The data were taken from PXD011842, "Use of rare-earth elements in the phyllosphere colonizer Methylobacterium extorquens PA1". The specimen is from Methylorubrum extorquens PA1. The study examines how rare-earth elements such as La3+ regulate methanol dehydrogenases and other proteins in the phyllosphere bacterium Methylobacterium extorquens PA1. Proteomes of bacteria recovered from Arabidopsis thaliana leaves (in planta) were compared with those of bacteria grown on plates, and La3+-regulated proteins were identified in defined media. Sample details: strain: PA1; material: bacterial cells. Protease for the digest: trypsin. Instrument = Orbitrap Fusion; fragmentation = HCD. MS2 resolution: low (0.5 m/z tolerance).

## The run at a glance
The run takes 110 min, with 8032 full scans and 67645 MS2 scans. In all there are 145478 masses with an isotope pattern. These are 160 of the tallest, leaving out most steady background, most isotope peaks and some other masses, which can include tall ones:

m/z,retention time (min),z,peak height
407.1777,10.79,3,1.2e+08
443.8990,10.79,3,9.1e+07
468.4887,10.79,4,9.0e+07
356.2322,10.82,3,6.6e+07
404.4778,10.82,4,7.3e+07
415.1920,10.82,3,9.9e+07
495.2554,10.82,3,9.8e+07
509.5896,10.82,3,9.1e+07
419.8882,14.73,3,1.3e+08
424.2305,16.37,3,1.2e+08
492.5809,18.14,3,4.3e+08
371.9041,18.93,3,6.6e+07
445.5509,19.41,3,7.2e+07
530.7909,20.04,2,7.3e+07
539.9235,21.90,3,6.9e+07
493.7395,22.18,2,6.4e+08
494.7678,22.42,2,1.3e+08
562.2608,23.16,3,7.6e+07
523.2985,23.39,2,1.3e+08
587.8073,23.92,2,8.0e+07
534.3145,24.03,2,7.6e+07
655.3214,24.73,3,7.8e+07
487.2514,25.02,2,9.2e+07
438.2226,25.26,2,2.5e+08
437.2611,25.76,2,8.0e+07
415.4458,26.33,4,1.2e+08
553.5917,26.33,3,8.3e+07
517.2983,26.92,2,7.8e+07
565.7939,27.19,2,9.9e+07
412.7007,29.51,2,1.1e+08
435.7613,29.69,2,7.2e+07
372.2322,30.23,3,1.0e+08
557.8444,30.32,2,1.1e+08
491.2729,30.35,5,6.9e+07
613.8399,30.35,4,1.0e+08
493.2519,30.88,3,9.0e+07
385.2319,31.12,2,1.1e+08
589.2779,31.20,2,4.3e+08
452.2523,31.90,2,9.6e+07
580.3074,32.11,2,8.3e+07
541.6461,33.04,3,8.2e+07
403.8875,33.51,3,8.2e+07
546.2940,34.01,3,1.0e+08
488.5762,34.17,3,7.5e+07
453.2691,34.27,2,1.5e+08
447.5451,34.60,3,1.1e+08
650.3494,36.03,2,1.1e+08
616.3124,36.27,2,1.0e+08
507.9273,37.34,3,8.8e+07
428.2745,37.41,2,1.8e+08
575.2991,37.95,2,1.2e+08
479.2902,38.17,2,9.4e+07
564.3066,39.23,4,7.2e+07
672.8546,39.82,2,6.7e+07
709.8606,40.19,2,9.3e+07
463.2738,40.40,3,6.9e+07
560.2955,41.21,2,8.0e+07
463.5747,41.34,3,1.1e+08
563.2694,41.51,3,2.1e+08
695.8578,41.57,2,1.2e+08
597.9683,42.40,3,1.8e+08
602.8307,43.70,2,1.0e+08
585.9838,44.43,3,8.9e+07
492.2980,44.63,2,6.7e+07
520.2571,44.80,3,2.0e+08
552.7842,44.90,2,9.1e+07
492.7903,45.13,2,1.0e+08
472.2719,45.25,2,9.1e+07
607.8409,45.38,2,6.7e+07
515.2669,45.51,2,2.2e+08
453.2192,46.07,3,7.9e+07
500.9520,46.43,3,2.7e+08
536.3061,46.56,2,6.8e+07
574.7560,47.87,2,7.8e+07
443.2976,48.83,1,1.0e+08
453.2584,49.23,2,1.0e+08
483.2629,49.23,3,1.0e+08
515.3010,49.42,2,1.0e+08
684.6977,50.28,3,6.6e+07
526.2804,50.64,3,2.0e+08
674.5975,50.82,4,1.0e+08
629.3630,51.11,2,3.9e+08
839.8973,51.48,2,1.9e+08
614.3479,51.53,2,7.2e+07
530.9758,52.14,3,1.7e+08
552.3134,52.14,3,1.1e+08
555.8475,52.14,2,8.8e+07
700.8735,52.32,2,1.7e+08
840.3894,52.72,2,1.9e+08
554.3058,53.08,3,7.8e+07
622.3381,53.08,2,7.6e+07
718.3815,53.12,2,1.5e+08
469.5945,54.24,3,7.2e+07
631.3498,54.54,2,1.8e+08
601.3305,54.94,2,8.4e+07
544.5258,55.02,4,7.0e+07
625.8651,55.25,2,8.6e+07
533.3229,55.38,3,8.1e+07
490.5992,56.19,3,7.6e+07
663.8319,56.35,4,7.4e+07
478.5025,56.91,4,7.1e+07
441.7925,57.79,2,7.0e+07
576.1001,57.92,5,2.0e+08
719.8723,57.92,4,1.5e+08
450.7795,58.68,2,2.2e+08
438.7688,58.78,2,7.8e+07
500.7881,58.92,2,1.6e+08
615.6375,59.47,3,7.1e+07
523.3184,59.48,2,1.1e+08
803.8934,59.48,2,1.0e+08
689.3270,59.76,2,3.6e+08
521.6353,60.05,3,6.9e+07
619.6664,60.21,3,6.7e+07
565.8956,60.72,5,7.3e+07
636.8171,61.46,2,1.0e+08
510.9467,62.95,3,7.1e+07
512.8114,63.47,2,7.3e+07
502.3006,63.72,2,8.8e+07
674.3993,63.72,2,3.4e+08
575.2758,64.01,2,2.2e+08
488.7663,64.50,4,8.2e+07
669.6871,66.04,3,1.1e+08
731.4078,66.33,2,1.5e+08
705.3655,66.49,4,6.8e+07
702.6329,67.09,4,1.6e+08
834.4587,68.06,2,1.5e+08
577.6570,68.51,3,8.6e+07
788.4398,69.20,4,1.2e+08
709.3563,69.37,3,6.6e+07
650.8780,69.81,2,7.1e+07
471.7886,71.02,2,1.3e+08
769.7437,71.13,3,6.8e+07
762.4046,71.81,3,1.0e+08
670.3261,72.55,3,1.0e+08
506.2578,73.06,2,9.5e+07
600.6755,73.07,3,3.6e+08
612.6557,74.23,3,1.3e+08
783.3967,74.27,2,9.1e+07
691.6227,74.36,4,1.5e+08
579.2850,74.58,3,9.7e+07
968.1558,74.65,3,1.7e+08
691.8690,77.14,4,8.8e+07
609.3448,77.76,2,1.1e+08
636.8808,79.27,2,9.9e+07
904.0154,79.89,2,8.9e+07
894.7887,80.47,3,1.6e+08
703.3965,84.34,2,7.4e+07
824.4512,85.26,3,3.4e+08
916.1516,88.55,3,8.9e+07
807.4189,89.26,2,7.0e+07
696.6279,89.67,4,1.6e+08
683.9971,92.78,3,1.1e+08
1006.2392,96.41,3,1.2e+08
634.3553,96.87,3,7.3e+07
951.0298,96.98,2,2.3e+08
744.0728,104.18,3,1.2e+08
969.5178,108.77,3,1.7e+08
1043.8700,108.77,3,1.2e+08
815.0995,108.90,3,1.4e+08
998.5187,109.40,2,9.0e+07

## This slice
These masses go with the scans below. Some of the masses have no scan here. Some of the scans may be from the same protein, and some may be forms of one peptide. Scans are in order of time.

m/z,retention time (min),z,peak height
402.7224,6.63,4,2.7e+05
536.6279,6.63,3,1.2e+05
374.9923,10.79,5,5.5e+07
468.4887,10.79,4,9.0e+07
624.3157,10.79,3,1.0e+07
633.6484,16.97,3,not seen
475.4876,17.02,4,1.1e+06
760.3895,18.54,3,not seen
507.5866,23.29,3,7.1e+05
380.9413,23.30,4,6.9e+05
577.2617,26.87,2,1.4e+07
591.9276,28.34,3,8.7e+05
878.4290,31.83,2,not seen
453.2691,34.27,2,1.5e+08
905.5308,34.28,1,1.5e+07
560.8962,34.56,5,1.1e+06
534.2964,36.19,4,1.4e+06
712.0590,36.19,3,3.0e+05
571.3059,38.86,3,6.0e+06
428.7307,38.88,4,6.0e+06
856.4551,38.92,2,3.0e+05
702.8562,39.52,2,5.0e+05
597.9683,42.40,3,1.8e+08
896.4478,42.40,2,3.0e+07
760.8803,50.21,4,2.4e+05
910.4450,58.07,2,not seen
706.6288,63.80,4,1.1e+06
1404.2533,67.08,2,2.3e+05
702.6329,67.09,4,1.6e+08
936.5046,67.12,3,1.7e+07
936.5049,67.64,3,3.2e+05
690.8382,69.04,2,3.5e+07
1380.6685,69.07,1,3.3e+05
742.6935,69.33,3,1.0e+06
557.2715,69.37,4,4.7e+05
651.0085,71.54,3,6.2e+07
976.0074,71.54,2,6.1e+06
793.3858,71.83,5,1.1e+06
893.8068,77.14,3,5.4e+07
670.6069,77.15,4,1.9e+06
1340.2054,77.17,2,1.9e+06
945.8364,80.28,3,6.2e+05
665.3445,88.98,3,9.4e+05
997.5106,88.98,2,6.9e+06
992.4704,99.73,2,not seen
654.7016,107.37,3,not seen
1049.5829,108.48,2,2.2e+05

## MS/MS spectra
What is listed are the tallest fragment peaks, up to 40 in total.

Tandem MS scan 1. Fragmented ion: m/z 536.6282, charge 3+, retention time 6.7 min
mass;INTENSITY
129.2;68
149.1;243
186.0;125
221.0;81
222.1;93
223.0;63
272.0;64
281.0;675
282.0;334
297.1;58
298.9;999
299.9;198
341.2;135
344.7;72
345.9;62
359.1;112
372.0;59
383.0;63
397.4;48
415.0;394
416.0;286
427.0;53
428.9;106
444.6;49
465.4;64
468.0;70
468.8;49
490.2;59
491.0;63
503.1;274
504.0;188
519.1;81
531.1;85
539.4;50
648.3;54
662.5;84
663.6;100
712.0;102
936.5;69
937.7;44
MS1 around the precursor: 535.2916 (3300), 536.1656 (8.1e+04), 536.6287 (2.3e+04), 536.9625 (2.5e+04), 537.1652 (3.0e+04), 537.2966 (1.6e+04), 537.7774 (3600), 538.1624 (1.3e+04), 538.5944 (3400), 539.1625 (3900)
Matched peaks: y_5^2+ = 298.9, y_9 = 936.5, y_12^2+ = 662.5, y_13^2+ = 712.0, b_2 = 186.0, y_1-18 = 129.2, y_9 iso1 = 937.7
Top candidate: GQVVC[+57.0215]KPGSVKPHSK
Probability: 90%

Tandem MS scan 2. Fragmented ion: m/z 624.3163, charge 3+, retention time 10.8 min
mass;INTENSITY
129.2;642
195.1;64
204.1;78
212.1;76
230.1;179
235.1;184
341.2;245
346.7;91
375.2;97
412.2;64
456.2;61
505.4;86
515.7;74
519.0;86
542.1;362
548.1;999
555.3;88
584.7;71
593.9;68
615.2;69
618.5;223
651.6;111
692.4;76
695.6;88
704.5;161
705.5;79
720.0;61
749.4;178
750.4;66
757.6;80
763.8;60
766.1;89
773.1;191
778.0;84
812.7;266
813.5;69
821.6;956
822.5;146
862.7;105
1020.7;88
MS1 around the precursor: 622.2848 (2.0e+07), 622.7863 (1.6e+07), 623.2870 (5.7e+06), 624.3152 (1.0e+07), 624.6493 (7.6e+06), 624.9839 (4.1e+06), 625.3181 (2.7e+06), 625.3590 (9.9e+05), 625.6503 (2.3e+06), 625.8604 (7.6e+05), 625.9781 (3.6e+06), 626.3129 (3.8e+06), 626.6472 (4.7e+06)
Matched peaks: y_2 = 204.1, y_3 = 341.2, y_4 = 456.2, y_5 = 555.3, y_6 = 692.4, y_6^2+ = 346.7, y_7 = 749.4, y_10 = 1020.7, y_13^2+ = 704.5, y_14^2+ = 773.1, y_14^3+ = 515.7, y_15^2+ = 821.6, y_15^3+ = 548.1, b_2 = 230.1, b_9^2+ = 505.4, b_14^2+ = 766.1, y_1-18 = 129.2, y_13-18^2+ = 695.6, y_15-18^2+ = 812.7, y_15-18^3+ = 542.1, b_2-18 = 212.1, y_7^2+ or b_10^3+ = 375.2, y_8 or b_16^2+ = 862.7, precursor-18^3+ = 618.5, y_7 iso1 = 750.4
Top candidate: TKPHC[+57.0215]NIGTIGHVDHGK
Probability: 99%

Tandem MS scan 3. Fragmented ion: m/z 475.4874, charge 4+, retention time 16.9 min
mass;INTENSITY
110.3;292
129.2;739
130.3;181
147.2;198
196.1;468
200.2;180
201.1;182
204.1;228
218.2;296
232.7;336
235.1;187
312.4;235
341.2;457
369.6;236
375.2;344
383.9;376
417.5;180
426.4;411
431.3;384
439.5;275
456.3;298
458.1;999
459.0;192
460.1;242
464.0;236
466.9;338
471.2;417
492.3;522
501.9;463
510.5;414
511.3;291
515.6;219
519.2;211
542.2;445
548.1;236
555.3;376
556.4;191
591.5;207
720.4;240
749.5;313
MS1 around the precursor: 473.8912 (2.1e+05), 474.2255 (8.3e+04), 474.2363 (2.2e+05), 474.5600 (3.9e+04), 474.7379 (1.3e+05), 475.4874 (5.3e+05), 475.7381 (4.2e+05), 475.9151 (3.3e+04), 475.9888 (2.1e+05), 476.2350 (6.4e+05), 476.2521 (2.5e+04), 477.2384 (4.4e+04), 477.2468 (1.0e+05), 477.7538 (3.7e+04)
Matched peaks: y_1 = 147.2, y_2 = 204.1, y_3 = 341.2, y_4 = 456.3, y_5 = 555.3, y_7 = 749.5, y_7^2+ = 375.2, y_15^3+ = 548.1, b_4 = 492.3, b_6^2+ = 383.9, b_9^2+ = 519.2, y_1-18 = 129.2, precursor-18^4+ = 471.2
Top candidate: [+27.9949]-TKPHC[+57.0215]NIGTIGHVDHGK
Probability: 30%

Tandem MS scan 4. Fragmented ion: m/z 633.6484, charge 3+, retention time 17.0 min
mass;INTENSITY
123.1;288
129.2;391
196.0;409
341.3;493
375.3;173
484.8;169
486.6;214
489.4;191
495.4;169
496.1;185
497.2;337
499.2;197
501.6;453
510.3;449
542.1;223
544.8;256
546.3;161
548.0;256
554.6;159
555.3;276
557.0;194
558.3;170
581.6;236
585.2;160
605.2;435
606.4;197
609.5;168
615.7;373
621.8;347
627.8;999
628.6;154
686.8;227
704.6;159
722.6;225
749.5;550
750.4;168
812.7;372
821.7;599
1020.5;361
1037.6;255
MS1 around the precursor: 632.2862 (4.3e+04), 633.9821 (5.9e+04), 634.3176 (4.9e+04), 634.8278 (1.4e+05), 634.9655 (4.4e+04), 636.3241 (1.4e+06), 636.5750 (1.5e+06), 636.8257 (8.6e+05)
Matched peaks: y_3 = 341.3, y_5 = 555.3, y_7 = 749.5, y_7^2+ = 375.3, y_10 = 1020.5, y_13^2+ = 704.6, y_15^2+ = 821.7, y_15^3+ = 548.0, b_9 = 1037.6, b_13^2+ = 722.6, y_1-18 = 129.2, precursor-18^3+ = 627.8, y_7 iso1 = 750.4
Top candidate: [+27.9949]-TKPHC[+57.0215]NIGTIGHVDHGK
Probability: 35%

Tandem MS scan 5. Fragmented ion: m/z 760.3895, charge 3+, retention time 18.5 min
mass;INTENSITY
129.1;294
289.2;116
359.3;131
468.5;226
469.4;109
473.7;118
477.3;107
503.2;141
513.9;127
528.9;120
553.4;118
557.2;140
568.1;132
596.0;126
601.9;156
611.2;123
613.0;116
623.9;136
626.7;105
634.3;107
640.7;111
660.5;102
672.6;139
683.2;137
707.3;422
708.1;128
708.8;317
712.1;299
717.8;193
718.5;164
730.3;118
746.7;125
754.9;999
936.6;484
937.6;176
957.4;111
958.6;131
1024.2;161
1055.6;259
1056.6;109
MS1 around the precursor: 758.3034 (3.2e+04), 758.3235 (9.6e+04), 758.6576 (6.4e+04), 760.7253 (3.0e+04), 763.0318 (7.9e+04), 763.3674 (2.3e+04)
Matched peaks: nothing assigned
Top candidate: unidentified

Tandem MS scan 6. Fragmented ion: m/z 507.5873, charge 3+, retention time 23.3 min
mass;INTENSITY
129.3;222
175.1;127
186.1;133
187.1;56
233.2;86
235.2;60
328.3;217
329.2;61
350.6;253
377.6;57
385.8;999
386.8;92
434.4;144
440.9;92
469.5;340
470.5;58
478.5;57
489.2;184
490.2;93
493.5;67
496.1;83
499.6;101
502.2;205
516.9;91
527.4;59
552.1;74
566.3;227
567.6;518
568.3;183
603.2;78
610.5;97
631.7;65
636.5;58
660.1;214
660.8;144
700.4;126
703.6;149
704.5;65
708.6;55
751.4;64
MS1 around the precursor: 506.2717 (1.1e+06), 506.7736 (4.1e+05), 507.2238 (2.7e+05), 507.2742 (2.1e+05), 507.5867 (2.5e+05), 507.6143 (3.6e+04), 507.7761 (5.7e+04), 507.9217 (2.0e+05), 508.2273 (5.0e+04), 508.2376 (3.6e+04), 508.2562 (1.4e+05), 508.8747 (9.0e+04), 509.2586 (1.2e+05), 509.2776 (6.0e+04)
Matched peaks: y_1 = 175.1, y_5^2+ = 328.3, y_6^2+ = 385.8, y_8^2+ = 516.9, y_9^2+ = 567.6, y_10^2+ = 631.7, y_11^2+ = 660.1, y_12^2+ = 703.6, y_12^3+ = 469.5, b_5 = 489.2, b_6 = 636.5, b_7 = 751.4
Top candidate: DSGKTFDDRPNIR
Probability: 99%

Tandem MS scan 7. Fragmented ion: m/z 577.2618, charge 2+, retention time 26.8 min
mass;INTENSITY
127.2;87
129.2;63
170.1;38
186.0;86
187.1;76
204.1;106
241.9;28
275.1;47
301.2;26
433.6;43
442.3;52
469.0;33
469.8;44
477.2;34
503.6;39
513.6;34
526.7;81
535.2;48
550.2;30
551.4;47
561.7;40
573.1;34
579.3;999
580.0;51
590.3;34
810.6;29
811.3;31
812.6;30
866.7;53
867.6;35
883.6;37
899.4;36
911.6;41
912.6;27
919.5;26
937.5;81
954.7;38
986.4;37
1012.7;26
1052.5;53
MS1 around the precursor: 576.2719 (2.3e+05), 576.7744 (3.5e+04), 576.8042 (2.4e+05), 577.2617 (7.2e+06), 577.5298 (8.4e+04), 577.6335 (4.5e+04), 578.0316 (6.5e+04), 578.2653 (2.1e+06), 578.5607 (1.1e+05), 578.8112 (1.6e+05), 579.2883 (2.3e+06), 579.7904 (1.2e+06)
Matched peaks: nothing assigned
Top candidate: none found

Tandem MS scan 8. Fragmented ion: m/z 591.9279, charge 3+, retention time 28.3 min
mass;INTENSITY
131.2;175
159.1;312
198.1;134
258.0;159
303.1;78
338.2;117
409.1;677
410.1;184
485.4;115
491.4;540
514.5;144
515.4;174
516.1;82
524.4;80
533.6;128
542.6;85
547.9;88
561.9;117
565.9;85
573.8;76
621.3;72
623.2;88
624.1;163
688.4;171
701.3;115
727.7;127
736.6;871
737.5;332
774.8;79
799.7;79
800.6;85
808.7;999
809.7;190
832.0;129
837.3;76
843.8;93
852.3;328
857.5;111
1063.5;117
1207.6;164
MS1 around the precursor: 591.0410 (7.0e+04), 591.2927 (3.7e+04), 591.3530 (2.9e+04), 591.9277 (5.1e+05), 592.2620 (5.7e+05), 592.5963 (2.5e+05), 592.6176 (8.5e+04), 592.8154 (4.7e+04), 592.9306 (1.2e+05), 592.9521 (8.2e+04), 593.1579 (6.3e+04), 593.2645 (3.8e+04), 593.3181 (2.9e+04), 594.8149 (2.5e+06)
Matched peaks: y_3 = 409.1, y_4 = 524.4, y_8^2+ = 515.4, y_10^2+ = 623.2, y_12^2+ = 736.6, y_12^3+ = 491.4, y_14^2+ = 808.7, y_15^2+ = 852.3, b_2 = 159.1, b_4 = 303.1, y_5-18 = 621.3, b_3-18 = 198.1, a_2 = 131.2, y_3 iso1 = 410.1
Top candidate: ASGSPETDRAYDDYRA
Probability: 90%

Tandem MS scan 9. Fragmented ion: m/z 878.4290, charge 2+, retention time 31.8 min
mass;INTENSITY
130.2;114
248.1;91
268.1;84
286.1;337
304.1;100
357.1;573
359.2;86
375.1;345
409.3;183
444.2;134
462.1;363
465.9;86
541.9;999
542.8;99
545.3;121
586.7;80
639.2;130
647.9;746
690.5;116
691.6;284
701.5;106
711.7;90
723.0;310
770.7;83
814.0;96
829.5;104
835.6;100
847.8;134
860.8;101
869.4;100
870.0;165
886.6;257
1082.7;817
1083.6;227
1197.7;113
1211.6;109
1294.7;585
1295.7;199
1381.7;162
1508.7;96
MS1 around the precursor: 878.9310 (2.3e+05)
Matched peaks: y_2 = 248.1, y_5 = 545.3, y_6 = 701.5, y_8 = 829.5, y_9 = 886.6, y_11 = 1082.7, y_11^2+ = 541.9, y_12 = 1197.7, y_13 = 1294.7, y_13^2+ = 647.9, y_14 = 1381.7, y_14^2+ = 691.6, y_16^2+ = 770.7, y_17^2+ = 814.0, b_3 = 304.1, b_4 = 375.1, b_5 = 462.1, b_13 = 1211.6, b_15^2+ = 690.5, b_16 = 1508.7, y_3-18 = 359.2, b_3-18 = 286.1, b_4-18 = 357.1, b_5-18 = 444.2, b_1 or y_1-17 = 130.2, y_11 iso1 = 1083.6, y_13 iso1 = 1295.7
Top candidate: [+27.9949]-TSSASPDPVGGARPAETK
Probability: 90%

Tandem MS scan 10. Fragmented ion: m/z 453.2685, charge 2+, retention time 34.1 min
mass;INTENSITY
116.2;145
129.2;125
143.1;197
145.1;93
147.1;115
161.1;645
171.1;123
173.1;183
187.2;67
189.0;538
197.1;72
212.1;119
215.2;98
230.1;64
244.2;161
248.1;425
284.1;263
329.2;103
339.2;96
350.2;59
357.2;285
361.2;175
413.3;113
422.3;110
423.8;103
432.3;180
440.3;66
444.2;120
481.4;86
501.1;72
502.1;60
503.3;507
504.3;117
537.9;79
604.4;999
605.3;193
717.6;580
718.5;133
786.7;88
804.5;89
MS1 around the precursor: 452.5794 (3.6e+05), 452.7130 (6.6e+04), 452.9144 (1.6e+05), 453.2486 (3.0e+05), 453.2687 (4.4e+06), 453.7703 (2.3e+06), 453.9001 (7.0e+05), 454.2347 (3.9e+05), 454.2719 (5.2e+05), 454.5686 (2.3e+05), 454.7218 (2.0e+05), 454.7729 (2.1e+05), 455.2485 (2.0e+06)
Matched peaks: y_1 = 147.1, y_2 = 248.1, y_3 = 361.2, y_4 = 432.3, y_5 = 503.3, y_6 = 604.4, y_7 = 717.6, y_8 = 804.5, b_2 = 189.0, y_1-18 = 129.2, y_2-18 = 230.1, y_7-18^2+ = 350.2, b_2-18 = 171.1, b_3-18 = 284.1, a_2 = 161.1, precursor-18^2+ = 444.2, y_5 iso1 = 504.3, y_6 iso1 = 605.3, y_7 iso1 = 718.5
Top candidate: TSLTAAITK
Probability: 99%

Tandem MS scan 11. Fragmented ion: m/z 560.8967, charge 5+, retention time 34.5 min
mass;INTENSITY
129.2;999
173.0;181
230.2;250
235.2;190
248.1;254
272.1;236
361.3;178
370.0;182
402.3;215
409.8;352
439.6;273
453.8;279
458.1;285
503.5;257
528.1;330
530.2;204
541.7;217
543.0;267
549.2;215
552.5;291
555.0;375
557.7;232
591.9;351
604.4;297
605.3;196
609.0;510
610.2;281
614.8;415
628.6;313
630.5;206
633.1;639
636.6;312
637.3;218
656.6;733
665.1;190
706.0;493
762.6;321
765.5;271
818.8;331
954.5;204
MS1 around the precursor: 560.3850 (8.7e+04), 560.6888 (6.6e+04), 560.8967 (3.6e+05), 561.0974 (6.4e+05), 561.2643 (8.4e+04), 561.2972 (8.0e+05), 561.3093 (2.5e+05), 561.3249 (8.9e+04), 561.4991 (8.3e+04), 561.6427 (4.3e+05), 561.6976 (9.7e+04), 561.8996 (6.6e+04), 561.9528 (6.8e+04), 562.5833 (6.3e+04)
Matched peaks: y_2 = 248.1, y_3 = 361.3, y_5 = 503.5, y_6 = 604.4, y_16^2+ = 818.8, y_19^2+ = 954.5, y_19^3+ = 636.6, y_22^3+ = 765.5, y_1-18 = 129.2, y_2-18 = 230.2
Top candidate: [+43.0058]-TKPHC[+57.0215]NIGTIGHVDHGKTSLTAAITK
Probability: 30%

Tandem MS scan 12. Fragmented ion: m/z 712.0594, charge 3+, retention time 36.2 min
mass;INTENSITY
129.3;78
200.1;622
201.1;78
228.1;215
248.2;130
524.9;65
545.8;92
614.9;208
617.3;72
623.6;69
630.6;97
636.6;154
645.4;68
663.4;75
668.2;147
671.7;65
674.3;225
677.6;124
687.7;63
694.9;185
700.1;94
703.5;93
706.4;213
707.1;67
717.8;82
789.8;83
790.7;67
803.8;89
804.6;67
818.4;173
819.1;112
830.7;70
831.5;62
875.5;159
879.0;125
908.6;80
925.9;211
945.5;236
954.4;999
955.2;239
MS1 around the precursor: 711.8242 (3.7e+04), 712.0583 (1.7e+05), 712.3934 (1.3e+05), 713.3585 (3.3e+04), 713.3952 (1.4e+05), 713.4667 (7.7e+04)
Matched peaks: y_2 = 248.2, y_11^2+ = 545.8, y_13^2+ = 671.7, y_15^2+ = 789.8, y_16^2+ = 818.4, y_17^2+ = 875.5, y_18^2+ = 925.9, y_19^2+ = 954.4, y_19^3+ = 636.6, y_20^3+ = 674.3, b_2 = 228.1, a_2 = 200.1, precursor-18^3+ = 706.4
Top candidate: NIGTIGHVDHGKTSLTAAITK
Probability: 99%

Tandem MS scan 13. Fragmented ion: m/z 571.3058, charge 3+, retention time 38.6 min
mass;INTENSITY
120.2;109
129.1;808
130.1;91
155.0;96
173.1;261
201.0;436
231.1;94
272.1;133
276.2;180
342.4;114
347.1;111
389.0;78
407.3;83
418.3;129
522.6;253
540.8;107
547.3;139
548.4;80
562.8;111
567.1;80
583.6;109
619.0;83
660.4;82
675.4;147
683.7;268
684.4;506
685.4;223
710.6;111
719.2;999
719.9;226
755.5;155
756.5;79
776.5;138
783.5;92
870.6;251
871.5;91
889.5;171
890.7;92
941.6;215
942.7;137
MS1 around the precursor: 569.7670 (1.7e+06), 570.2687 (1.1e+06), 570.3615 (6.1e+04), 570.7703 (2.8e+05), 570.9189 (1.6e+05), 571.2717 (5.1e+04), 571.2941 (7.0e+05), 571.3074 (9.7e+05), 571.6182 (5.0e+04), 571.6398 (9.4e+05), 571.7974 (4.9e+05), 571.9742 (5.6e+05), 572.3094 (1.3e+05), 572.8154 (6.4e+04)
Matched peaks: y_4 = 418.3, y_6 = 675.4, y_7 = 776.5, y_7^2+ = 389.0, y_8 = 889.5, y_11^2+ = 619.0, y_12^2+ = 683.7, y_13^2+ = 719.2, y_14^3+ = 522.6, b_2 = 276.2, y_5 or b_5 = 547.3, b_10^2+ or y_10^2+ = 583.6, imm. F = 120.2
Top candidate: FKAEAYILTKEEGGR
Probability: 99%

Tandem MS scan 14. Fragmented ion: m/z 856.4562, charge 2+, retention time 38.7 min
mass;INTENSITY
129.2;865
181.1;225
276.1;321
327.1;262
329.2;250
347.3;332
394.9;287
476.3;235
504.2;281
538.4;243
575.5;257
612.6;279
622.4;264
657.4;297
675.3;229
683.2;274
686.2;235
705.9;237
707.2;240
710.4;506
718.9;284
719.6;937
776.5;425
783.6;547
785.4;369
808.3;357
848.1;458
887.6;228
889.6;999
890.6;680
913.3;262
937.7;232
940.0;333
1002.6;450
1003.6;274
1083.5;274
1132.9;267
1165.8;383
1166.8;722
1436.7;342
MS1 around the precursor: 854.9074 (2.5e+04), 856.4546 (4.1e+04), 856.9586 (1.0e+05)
Same neutral mass as scan 13, at another charge and at about the same time. Shared peaks include scan 13's b_2, y_6, y_7, y_8 and y_13^2+.
Matched peaks: y_6 = 675.3, y_7 = 776.5, y_8 = 889.6, y_9 = 1002.6, y_13 = 1436.7, y_13^2+ = 718.9, b_2 = 276.1, b_3 = 347.3, b_4 = 476.3, b_6 = 710.4, y_6-18 = 657.4, b_3-18 = 329.2, y_10 or b_10 = 1165.8, y_8 iso1 = 890.6, y_9 iso1 = 1003.6
Top candidate: FKAEAYILTKEEGGR
Probability: 99%

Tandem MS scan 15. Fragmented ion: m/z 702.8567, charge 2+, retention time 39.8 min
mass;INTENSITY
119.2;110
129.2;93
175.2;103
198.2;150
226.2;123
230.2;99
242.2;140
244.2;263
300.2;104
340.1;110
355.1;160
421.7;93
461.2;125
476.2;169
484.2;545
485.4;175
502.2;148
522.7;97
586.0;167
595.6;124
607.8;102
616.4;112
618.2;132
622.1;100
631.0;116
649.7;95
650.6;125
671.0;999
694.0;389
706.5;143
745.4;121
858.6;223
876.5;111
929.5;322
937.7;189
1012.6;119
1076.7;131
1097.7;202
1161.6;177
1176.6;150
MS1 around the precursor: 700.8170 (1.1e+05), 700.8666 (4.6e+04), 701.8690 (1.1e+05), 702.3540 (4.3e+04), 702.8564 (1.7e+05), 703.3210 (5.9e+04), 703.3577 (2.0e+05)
Matched peaks: y_2 = 244.2, y_5 = 616.4, y_6 = 745.4, y_7 = 858.6, y_8 = 929.5, y_9 = 1076.7, y_10^2+ = 595.6, y_11^2+ = 631.0, b_5 = 476.2, b_11 = 1161.6, y_1-18 = 129.2, y_2-18 = 226.2, b_3-18 = 198.2, a_9 = 876.5, precursor-18^2+ = 694.0
Top candidate: GSALM[+15.9949]ALEDKEPK
Probability: 99%

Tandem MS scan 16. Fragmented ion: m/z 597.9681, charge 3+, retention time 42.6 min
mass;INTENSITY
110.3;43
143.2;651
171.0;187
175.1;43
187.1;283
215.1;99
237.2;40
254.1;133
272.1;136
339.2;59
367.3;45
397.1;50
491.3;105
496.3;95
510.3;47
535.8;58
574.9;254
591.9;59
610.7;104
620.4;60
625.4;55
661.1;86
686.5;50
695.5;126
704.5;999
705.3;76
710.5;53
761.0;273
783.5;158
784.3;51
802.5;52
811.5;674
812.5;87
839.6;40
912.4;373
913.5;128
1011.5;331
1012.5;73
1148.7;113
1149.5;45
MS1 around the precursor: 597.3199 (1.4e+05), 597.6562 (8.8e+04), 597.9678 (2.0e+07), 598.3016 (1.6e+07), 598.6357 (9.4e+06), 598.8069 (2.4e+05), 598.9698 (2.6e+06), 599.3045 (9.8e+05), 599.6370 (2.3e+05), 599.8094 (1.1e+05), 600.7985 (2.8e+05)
Matched peaks: y_1 = 175.1, y_4 = 491.3, y_5 = 620.4, y_6 = 783.5, y_7 = 912.4, y_8 = 1011.5, y_9 = 1148.7, y_9^2+ = 574.9, y_10^2+ = 610.7, y_11^2+ = 661.1, y_12^2+ = 704.5, y_13^2+ = 761.0, y_14^2+ = 811.5, b_2 = 171.0, b_3 = 272.1, y_12-18^2+ = 695.5, y_14-18^2+ = 802.5, b_3-18 = 254.1, b_4-18 = 367.3, b_10-18^2+ = 496.3, a_2 = 143.2, imm. H = 110.3, y_6 iso1 = 784.3, y_7 iso1 = 913.5, y_8 iso1 = 1012.5, y_9 iso1 = 1149.5
Top candidate: GITISTAHVEYETTNR
Probability: 99%

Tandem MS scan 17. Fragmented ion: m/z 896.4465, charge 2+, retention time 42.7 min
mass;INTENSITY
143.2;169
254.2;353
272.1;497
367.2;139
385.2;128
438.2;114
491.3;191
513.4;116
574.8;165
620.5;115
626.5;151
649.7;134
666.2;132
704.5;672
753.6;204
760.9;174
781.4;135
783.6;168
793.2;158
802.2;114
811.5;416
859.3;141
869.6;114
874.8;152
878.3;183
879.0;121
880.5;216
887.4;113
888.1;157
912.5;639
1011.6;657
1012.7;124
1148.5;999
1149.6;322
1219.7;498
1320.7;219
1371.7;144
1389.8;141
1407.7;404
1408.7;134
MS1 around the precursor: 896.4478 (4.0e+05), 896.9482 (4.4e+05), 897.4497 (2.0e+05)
The same neutral mass as scan 16, in a different charge state and at about the same time. Recurring here: scan 16's y_6, y_7, y_8, y_9, y_9^2+, y_12^2+, y_13^2+ and y_14^2+.
Matched peaks: y_4 = 491.3, y_5 = 620.5, y_6 = 783.6, y_7 = 912.5, y_8 = 1011.6, y_9 = 1148.5, y_9^2+ = 574.8, y_10 = 1219.7, y_11 = 1320.7, y_12 = 1407.7, y_12^2+ = 704.5, y_13^2+ = 760.9, y_14^2+ = 811.5, b_3 = 272.1, b_4 = 385.2, b_8 = 781.4, b_9 = 880.5, b_3-18 = 254.2, b_4-18 = 367.2, b_7-18 = 626.5, a_2 = 143.2, precursor-18^2+ = 887.4, y_8 iso1 = 1012.7, y_9 iso1 = 1149.6, y_12 iso1 = 1408.7
Top candidate: GITISTAHVEYETTNR
Probability: 99%

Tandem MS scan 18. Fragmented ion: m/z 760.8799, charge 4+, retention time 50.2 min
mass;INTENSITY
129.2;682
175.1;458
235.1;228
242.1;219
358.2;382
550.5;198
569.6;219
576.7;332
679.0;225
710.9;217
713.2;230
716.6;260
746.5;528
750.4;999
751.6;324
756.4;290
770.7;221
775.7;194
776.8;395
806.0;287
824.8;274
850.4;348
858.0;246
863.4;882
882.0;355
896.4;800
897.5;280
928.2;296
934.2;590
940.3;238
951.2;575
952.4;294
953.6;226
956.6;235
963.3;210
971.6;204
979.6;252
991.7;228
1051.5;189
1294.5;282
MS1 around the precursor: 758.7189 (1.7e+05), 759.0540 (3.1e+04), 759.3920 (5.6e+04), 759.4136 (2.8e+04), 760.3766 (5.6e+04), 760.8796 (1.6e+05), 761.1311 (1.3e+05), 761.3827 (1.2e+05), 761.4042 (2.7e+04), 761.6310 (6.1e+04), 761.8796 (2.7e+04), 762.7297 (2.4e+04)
Matched peaks: nothing assigned
Top candidate: none found

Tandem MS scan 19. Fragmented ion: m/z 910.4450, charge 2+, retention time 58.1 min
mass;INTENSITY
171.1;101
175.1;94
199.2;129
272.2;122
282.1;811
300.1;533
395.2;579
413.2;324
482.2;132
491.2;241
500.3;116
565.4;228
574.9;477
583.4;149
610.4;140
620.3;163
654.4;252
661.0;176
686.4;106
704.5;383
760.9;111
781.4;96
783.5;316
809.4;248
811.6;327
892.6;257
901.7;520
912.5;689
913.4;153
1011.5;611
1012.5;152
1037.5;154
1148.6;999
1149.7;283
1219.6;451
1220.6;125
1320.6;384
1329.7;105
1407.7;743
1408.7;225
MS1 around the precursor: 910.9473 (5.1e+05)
Relative to scan 16, this peptide measures about 27.99 Da heavier. Shared peaks include that scan's y_8, y_9, y_9^2+, y_10^2+, y_11^2+, y_12^2+, y_13^2+ and y_14^2+. Moved by the same mass: scan 16's b_2 to 199.2, b_3 to 300.1.
Matched peaks: y_1 = 175.1, y_4 = 491.2, y_5 = 620.3, y_6 = 783.5, y_7 = 912.5, y_8 = 1011.5, y_9 = 1148.6, y_9^2+ = 574.9, y_10 = 1219.6, y_10^2+ = 610.4, y_11 = 1320.6, y_11^2+ = 661.0, y_12 = 1407.7, y_12^2+ = 704.5, y_13^2+ = 760.9, y_14^2+ = 811.6, b_2 = 199.2, b_3 = 300.1, b_4 = 413.2, b_5 = 500.3, b_8 = 809.4, b_10 = 1037.5, b_12 = 1329.7, b_3-18 = 282.1, b_4-18 = 395.2, b_5-18 = 482.2, b_6-18 = 583.4, b_7-18 = 654.4, a_2 = 171.1, a_8 = 781.4, a_3 or y_2-17 = 272.2, precursor-18^2+ = 901.7, y_7 iso1 = 913.4, y_8 iso1 = 1012.5, y_9 iso1 = 1149.7, y_10 iso1 = 1220.6, y_12 iso1 = 1408.7
Top candidate: [+27.9949]-GITISTAHVEYETTNR
Probability: 85%

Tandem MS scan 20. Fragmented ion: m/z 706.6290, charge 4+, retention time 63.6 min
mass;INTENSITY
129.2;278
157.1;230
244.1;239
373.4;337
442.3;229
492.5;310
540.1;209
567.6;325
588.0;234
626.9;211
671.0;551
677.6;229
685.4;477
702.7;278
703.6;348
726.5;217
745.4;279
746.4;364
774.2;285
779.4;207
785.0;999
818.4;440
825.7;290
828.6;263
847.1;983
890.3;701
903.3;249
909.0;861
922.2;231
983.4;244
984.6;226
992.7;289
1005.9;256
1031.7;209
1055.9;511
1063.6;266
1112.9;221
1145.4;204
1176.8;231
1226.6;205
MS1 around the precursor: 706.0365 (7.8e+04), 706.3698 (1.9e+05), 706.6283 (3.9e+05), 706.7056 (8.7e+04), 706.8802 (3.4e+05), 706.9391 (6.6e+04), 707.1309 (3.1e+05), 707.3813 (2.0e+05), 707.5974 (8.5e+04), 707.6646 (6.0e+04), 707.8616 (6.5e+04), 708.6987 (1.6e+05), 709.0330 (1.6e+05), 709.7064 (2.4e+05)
Matched peaks: y_5 = 726.5, y_6 = 825.7, y_18^2+ = 1005.9, y_19^2+ = 1055.9, y_21^2+ = 1176.8, y_21^3+ = 785.0, y_22^2+ = 1226.6, y_23^3+ = 847.1, y_25^3+ = 909.0, b_2 = 157.1, b_4 = 373.4, a_2 or y_1-18 = 129.2, y_8^2+ or b_10^2+ = 492.5, y_8 or b_10 = 983.4
Top candidate: VGESVEIVGIRPTTTTTVTGVEM[+15.9949]FRK
Probability: 90%

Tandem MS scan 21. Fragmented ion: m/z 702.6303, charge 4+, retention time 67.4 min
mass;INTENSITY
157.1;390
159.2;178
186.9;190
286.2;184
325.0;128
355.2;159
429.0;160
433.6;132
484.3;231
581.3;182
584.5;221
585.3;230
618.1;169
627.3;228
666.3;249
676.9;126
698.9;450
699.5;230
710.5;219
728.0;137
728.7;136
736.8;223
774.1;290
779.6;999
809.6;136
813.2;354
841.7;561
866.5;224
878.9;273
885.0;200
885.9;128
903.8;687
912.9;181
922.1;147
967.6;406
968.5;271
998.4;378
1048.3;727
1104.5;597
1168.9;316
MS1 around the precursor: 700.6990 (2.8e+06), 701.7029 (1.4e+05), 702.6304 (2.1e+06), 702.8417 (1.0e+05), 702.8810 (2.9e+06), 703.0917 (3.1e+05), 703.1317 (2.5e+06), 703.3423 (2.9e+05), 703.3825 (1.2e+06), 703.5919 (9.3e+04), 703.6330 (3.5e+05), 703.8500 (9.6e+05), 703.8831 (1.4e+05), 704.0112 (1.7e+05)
Compared with scan 20, the neutral mass is about 15.99 Da lighter. Shared peaks include that scan's b_2. Shifted by that mass, divided by the ion's charge: that scan's y_5 to 710.5, y_6 to 809.6, y_21^2+ to 1168.9, y_21^3+ to 779.6, y_23^3+ to 841.7.
Matched peaks: y_4 = 581.3, y_5 = 710.5, y_6 = 809.6, y_7 = 866.5, y_8 = 967.6, y_8^2+ = 484.3, y_10^2+ = 584.5, y_18^2+ = 998.4, y_20^2+ = 1104.5, y_20^3+ = 736.8, y_21^2+ = 1168.9, y_21^3+ = 779.6, y_23^3+ = 841.7, y_25^3+ = 903.8, b_2 = 157.1, b_4-18 = 355.2, b_3 or y_2-17 = 286.2, y_8 iso1 = 968.5
Top candidate: VGESVEIVGIRPTTTTTVTGVEMFRK
Probability: 99%

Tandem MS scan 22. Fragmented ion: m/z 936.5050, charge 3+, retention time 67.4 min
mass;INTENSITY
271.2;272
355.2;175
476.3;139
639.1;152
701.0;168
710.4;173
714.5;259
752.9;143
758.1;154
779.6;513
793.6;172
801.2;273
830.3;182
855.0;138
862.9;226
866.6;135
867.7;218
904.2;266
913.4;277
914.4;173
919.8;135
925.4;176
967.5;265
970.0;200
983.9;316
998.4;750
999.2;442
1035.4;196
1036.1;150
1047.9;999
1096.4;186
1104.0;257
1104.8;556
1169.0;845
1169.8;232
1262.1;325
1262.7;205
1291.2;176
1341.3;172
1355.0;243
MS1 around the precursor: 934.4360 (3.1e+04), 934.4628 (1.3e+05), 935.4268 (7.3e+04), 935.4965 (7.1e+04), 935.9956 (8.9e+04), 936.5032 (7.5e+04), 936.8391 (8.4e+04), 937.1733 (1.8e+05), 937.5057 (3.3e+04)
The same neutral mass as scan 21, in a different charge state and at about the same time. The peaks in common include scan 21's y_5, y_7, y_8, y_18^2+, y_21^2+ and y_21^3+.
Matched peaks: y_5 = 710.4, y_7 = 866.6, y_8 = 967.5, y_16^2+ = 913.4, y_18^2+ = 998.4, y_19^2+ = 1047.9, y_21^2+ = 1169.0, y_21^3+ = 779.6, y_23^2+ = 1262.1, y_25^2+ = 1355.0, b_7 = 714.5, b_10 = 983.9
Top candidate: VGESVEIVGIRPTTTTTVTGVEMFRK
Probability: 90%

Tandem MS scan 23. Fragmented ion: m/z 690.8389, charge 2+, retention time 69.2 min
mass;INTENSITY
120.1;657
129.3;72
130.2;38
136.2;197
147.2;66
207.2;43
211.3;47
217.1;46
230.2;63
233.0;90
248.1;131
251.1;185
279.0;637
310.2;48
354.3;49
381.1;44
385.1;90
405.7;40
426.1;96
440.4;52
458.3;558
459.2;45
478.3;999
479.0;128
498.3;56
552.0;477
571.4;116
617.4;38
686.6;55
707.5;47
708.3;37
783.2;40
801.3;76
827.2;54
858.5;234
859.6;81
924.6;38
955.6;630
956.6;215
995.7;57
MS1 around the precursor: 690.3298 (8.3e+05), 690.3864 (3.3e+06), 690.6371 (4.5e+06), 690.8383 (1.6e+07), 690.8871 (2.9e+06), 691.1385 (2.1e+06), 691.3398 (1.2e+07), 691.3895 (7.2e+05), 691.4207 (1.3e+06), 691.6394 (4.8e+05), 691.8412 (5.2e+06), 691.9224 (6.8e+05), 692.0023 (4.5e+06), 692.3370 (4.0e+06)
Matched peaks: y_1 = 147.2, y_2 = 248.1, y_4 = 458.3, y_5 = 571.4, y_6 = 686.6, y_7 = 801.3, y_8 = 858.5, y_9 = 955.6, y_9^2+ = 478.3, y_10^2+ = 552.0, b_2 = 279.0, b_3 = 426.1, y_2-18 = 230.2, y_4-18 = 440.4, a_2 = 251.1, imm. F = 120.1, y_4 iso1 = 459.2, y_8 iso1 = 859.6, y_9 iso1 = 956.6
Top candidate: YDFPGDDIPITK
Probability: 99%

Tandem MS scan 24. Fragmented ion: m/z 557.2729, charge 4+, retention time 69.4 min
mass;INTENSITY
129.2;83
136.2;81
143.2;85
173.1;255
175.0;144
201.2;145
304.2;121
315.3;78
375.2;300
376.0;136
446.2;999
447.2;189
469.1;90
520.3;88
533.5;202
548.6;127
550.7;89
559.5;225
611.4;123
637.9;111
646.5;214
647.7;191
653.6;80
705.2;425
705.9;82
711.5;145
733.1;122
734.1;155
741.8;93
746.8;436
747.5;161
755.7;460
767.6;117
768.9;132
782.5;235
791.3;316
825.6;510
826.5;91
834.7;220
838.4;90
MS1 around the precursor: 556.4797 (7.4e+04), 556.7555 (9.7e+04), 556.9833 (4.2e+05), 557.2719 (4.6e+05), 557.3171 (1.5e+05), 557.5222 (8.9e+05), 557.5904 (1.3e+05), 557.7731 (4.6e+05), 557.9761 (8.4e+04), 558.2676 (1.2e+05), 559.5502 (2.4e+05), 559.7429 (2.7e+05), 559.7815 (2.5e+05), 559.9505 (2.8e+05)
Matched peaks: y_1 = 175.0, y_2 = 304.2, y_3 = 375.2, y_4 = 446.2, y_5 = 559.5, y_6 = 646.5, b_9^2+ = 533.5, b_12^2+ = 705.2, b_13^2+ = 755.7, b_14^2+ = 791.3, b_15^2+ = 834.7, b_15-18^2+ = 825.6, b_13-18^2+ or b_13-17^2+ = 746.8, y_4 iso1 = 447.2
Top candidate: ADLEDLRHDVEDTASLAAER
Probability: 99%

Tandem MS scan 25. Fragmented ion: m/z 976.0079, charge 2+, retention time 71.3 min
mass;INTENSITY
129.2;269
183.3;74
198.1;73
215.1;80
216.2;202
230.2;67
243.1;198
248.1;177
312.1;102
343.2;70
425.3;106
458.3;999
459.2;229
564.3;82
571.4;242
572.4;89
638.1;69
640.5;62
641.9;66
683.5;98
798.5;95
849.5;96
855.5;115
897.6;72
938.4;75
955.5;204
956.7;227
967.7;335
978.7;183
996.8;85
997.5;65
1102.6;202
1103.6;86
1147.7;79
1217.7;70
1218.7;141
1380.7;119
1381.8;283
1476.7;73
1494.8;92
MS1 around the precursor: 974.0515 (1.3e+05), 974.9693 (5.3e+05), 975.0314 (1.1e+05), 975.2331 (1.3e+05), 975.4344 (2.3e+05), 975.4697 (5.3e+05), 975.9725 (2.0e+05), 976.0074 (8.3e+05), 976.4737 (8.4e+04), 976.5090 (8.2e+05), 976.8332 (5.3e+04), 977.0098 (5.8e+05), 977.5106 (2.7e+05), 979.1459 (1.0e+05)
Relative to scan 23, the neutral mass is about 570.34 Da heavier. The peaks in common include scan 23's y_2, y_4 and y_9. Shifted by that mass: scan 23's b_2 to 849.5 (b_7 here).
Matched peaks: y_2 = 248.1, y_4 = 458.3, y_9 = 955.5, y_10 = 1102.6, y_11 = 1217.7, y_12 = 1380.7, y_14^2+ = 798.5, b_2 = 243.1, b_7 = 849.5, y_1-18 = 129.2, y_2-18 = 230.2, y_3-18 = 343.2, b_4-18 = 425.3, b_8-18 = 978.7, b_13-17 = 1476.7, a_2 = 215.1, b_5 or y_5 = 571.4, y_4 iso1 = 459.2, y_10 iso1 = 1103.6
Top candidate: ELLSKYDFPGDDIPITK
Probability: 99%

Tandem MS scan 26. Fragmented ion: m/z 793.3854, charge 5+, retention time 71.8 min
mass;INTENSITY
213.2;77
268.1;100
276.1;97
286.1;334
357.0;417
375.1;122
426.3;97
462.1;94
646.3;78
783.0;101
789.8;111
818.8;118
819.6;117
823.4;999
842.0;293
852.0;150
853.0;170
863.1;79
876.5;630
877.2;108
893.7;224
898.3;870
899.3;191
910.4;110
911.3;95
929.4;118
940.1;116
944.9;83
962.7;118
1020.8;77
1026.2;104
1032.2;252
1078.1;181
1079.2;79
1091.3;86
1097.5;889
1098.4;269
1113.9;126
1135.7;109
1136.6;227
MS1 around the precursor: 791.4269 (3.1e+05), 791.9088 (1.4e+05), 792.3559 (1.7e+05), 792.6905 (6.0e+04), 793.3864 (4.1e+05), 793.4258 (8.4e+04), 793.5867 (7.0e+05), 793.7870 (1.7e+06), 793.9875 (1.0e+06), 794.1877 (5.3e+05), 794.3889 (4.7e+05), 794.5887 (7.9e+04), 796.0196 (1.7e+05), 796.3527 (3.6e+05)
Matched peaks: y_6 = 646.3, y_15^2+ = 842.0, y_18^2+ = 1020.8, y_19^2+ = 1078.1, y_20^2+ = 1113.9, y_29^3+ = 1032.2, y_31^3+ = 1097.5, b_5 = 462.1, b_20^2+ = 962.7, b_4-18 = 357.0, a_3 = 276.1, b_3-18 or y_2-18 = 286.1, y_3 or b_4 = 375.1, y_32^3+ or b_33^3+ = 1135.7, precursor-18^5+ = 789.8
Top candidate: [+27.9949]-TSSASPDPVGGARPAETKADLEDLRHDVEDTASLAAER
Probability: 35%

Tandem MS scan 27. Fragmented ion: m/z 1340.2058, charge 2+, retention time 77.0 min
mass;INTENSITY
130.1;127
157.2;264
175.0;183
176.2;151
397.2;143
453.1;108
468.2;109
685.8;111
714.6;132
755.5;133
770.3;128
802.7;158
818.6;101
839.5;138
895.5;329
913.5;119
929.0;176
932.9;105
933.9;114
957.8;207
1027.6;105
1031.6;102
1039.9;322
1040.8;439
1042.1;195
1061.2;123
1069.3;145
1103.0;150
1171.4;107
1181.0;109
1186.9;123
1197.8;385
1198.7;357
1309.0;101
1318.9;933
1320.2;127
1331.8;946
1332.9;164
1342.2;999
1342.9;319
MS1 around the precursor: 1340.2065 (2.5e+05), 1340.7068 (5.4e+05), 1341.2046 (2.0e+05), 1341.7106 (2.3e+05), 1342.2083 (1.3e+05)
Relative to scan 21, this peptide measures about 128.10 Da lighter. Recurring here: that scan's b_2. Moved by the same mass: scan 21's y_4 to 453.1 (y_3 here), y_8 to 839.5 (y_7 here).
Matched peaks: y_1 = 175.0, y_3 = 453.1, y_7 = 839.5, y_12 = 1342.9, y_22^2+ = 1197.8, b_2 = 157.2, b_7 = 714.6, y_19^2+ or y_9 = 1039.9
Top candidate: VGESVEIVGIRPTTTTTVTGVEMFR
Probability: 90%

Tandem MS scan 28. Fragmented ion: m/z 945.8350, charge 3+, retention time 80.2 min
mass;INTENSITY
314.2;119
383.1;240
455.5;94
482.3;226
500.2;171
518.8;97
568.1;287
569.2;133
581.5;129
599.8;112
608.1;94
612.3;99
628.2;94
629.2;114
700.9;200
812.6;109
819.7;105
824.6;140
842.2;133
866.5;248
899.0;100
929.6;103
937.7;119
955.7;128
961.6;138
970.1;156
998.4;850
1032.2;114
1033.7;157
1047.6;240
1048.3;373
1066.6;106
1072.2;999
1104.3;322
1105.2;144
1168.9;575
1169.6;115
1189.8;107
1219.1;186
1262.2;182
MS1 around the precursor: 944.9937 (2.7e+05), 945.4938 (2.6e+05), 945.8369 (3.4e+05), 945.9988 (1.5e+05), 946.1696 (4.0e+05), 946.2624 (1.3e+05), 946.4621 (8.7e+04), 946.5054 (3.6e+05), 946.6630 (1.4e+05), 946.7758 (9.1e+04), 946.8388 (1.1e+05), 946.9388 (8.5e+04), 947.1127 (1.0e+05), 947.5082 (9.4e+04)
Matched peaks: y_4 = 581.5, y_7 = 866.5, y_9 = 1066.6, y_18^2+ = 998.4, y_19^2+ = 1047.6, y_20^2+ = 1104.3, y_21^2+ = 1168.9, y_22^3+ = 812.6, b_3 = 314.2, b_5 = 500.2, b_6 = 629.2, b_5-18 = 482.3
Top candidate: [+27.9949]-VGESVEIVGIRPTTTTTVTGVEMFRK
Probability: 35%

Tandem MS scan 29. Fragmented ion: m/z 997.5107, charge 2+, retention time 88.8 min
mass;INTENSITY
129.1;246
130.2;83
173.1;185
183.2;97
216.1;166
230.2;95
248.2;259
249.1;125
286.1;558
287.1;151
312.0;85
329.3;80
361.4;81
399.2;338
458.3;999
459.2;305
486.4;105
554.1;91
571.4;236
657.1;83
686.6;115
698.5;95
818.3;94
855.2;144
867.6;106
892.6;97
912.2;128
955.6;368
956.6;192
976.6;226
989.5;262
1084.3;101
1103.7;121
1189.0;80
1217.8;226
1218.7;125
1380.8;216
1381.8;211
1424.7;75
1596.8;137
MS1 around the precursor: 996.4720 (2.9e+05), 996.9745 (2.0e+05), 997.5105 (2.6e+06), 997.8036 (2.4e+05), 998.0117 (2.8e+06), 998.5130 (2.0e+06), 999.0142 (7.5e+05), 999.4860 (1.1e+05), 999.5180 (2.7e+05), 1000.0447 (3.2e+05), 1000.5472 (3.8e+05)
Relative to scan 25, the neutral mass is about 43.01 Da heavier. The peaks in common include that scan's y_2, y_4, y_9, y_11 and y_12. Moved by the same mass: that scan's b_2 to 286.1, b_7 to 892.6.
Matched peaks: y_2 = 248.2, y_3 = 361.4, y_4 = 458.3, y_5 = 571.4, y_6 = 686.6, y_9 = 955.6, y_11 = 1217.8, y_12 = 1380.8, y_15^2+ = 855.2, b_1 = 173.1, b_2 = 286.1, b_3 = 399.2, b_4 = 486.4, b_7 = 892.6, y_1-18 = 129.1, y_2-18 = 230.2, precursor-17^2+ = 989.5, y_4 iso1 = 459.2, y_9 iso1 = 956.6, y_11 iso1 = 1218.7, y_12 iso1 = 1381.8
Top candidate: [+43.0058]-ELLSKYDFPGDDIPITK
Probability: 90%

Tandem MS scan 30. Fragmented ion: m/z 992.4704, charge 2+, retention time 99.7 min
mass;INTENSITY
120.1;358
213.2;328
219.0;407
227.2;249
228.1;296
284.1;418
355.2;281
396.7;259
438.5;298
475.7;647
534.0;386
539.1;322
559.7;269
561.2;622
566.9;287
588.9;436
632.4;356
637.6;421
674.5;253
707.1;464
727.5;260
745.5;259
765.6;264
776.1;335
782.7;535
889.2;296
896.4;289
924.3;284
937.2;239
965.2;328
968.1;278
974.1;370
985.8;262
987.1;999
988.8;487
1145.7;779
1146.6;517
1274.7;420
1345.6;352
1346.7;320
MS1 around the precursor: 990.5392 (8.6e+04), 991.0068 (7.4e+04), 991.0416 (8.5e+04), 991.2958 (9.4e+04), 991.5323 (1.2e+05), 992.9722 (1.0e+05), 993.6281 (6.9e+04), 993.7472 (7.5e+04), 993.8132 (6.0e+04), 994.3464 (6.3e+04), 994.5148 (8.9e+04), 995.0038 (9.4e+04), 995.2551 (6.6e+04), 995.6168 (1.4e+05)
Matched peaks: y_5 = 561.2, y_6 = 632.4, y_7 = 745.5, y_11 = 1145.7, y_12 = 1274.7, y_13 = 1345.6, b_2 = 219.0, b_9 = 896.4, y_7-18 = 727.5, imm. F = 120.1, y_11 iso1 = 1146.6, y_13 iso1 = 1346.7
Top candidate: AFFDSAAEGLDDLAGSIER
Probability: 90%

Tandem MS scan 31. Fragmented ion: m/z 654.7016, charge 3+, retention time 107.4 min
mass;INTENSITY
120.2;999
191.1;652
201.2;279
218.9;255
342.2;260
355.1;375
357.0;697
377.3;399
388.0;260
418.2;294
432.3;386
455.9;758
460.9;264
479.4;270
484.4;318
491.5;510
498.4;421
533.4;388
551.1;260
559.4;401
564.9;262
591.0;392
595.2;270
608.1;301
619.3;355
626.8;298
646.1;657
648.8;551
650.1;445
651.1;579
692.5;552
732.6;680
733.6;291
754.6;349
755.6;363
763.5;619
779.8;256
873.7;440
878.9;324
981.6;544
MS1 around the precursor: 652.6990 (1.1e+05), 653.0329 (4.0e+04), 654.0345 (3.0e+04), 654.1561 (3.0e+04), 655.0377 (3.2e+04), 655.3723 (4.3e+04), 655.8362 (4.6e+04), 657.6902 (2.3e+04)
Matched peaks: nothing assigned
Top candidate: none found

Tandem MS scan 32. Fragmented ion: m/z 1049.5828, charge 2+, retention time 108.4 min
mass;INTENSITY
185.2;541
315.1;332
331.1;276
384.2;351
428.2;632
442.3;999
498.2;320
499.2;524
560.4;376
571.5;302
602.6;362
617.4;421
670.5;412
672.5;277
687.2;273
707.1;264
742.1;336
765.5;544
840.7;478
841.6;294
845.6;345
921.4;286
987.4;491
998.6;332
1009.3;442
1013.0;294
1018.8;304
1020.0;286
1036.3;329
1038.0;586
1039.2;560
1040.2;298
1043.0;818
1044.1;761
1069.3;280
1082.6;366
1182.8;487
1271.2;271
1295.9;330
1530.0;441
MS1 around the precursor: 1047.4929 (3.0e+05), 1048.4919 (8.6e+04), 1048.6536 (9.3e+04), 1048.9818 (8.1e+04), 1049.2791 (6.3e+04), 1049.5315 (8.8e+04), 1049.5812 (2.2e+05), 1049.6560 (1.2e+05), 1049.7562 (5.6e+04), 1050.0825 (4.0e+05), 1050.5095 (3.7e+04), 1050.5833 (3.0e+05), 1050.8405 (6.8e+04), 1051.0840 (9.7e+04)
Matched peaks: y_4 = 442.3, y_5 = 571.5, y_6 = 670.5, y_8 = 840.7, y_10 = 1082.6, b_2 = 185.2, y_7-18 = 765.5, y_8 iso1 = 841.6
Top candidate: AISDAGAFAIVLEGIVEPVAR
Probability: 90%

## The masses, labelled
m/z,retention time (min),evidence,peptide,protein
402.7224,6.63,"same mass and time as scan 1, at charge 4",GQVVC[+57.0215]KPGSVKPHSK,tuf
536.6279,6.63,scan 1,GQVVC[+57.0215]KPGSVKPHSK,tuf
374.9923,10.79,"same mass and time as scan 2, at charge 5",TKPHC[+57.0215]NIGTIGHVDHGK,tuf
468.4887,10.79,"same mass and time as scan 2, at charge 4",TKPHC[+57.0215]NIGTIGHVDHGK,tuf
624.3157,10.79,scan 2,TKPHC[+57.0215]NIGTIGHVDHGK,tuf
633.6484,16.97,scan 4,[+27.9949]-TKPHC[+57.0215]NIGTIGHVDHGK (only a guess),"tuf, if the peptide is right"
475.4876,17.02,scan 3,[+27.9949]-TKPHC[+57.0215]NIGTIGHVDHGK (only a guess),"tuf, if the peptide is right"
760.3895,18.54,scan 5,not assigned,-
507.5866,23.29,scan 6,DSGKTFDDRPNIR,Uncharacterized protein (A0A1P8QWA0)
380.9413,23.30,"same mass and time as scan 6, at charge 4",DSGKTFDDRPNIR,Uncharacterized protein (A0A1P8QWA0)
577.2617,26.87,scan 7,not assigned,-
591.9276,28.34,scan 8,ASGSPETDRAYDDYRA,Uncharacterized protein (A0A1P8QWA0)
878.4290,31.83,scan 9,[+27.9949]-TSSASPDPVGGARPAETK,Uncharacterized protein (A0A1P8QWA0)
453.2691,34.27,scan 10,TSLTAAITK,tuf
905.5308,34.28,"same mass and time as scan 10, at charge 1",TSLTAAITK,tuf
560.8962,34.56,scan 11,[+43.0058]-TKPHC[+57.0215]NIGTIGHVDHGKTSLTAAITK (only a guess),"tuf, if the peptide is right"
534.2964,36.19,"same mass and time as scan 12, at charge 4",NIGTIGHVDHGKTSLTAAITK,tuf
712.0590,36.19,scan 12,NIGTIGHVDHGKTSLTAAITK,tuf
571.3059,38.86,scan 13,FKAEAYILTKEEGGR,tuf
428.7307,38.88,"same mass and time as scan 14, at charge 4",FKAEAYILTKEEGGR,tuf
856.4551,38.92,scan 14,FKAEAYILTKEEGGR,tuf
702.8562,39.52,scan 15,GSALM[+15.9949]ALEDKEPK,tuf
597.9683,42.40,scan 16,GITISTAHVEYETTNR,tuf
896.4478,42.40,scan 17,GITISTAHVEYETTNR,tuf
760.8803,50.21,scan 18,not assigned,-
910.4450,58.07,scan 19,[+27.9949]-GITISTAHVEYETTNR,tuf
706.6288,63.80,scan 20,VGESVEIVGIRPTTTTTVTGVEM[+15.9949]FRK,tuf
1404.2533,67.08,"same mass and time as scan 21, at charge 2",VGESVEIVGIRPTTTTTVTGVEMFRK,tuf
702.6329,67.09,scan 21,VGESVEIVGIRPTTTTTVTGVEMFRK,tuf
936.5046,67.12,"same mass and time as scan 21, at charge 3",VGESVEIVGIRPTTTTTVTGVEMFRK,tuf
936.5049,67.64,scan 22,VGESVEIVGIRPTTTTTVTGVEMFRK,tuf
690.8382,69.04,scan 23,YDFPGDDIPITK,tuf
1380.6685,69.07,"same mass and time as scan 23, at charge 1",YDFPGDDIPITK,tuf
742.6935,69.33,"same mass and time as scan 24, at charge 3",ADLEDLRHDVEDTASLAAER,Uncharacterized protein (A0A1P8QWA0)
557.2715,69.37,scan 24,ADLEDLRHDVEDTASLAAER,Uncharacterized protein (A0A1P8QWA0)
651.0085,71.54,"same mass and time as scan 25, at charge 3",ELLSKYDFPGDDIPITK,tuf
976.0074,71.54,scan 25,ELLSKYDFPGDDIPITK,tuf
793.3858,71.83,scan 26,[+27.9949]-TSSASPDPVGGARPAETKADLEDLRHDVEDTASLAAER (only a guess),"Uncharacterized protein (A0A1P8QWA0), if the peptide is right"
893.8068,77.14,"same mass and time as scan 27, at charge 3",VGESVEIVGIRPTTTTTVTGVEMFR,tuf
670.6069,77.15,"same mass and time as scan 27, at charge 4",VGESVEIVGIRPTTTTTVTGVEMFR,tuf
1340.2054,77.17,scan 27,VGESVEIVGIRPTTTTTVTGVEMFR,tuf
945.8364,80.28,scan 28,[+27.9949]-VGESVEIVGIRPTTTTTVTGVEMFRK (only a guess),"tuf, if the peptide is right"
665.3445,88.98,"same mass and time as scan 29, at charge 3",[+43.0058]-ELLSKYDFPGDDIPITK,tuf
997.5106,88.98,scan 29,[+43.0058]-ELLSKYDFPGDDIPITK,tuf
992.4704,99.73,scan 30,AFFDSAAEGLDDLAGSIER,Uncharacterized protein (A0A1P8QWA0)
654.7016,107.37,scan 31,not assigned,-
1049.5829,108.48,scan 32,AISDAGAFAIVLEGIVEPVAR,panB

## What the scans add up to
- Scans 1, 2, 10, 12, 13, 14, 15, 16, 17, 19, 20, 21, 22, 23, 25, 27 and 29: 11 peptides of Elongation factor Tu (tuf, A0AAX3WDS1, Methylorubrum extorquens). These scans cover residues 9-34, 60-75, 156-185, 241-266 and 292-321 of its 396 residues. Scans 3, 4, 11 and 28 may belong here too.
- Scans 6, 8, 9, 24 and 30: 5 peptides of Uncharacterized protein (TK0001_4452, A0A1P8QWA0, Methylorubrum extorquens). These scans cover residues 2-39, 75-106 and 144-159 of its 159 residues. Scan 26 may belong here too.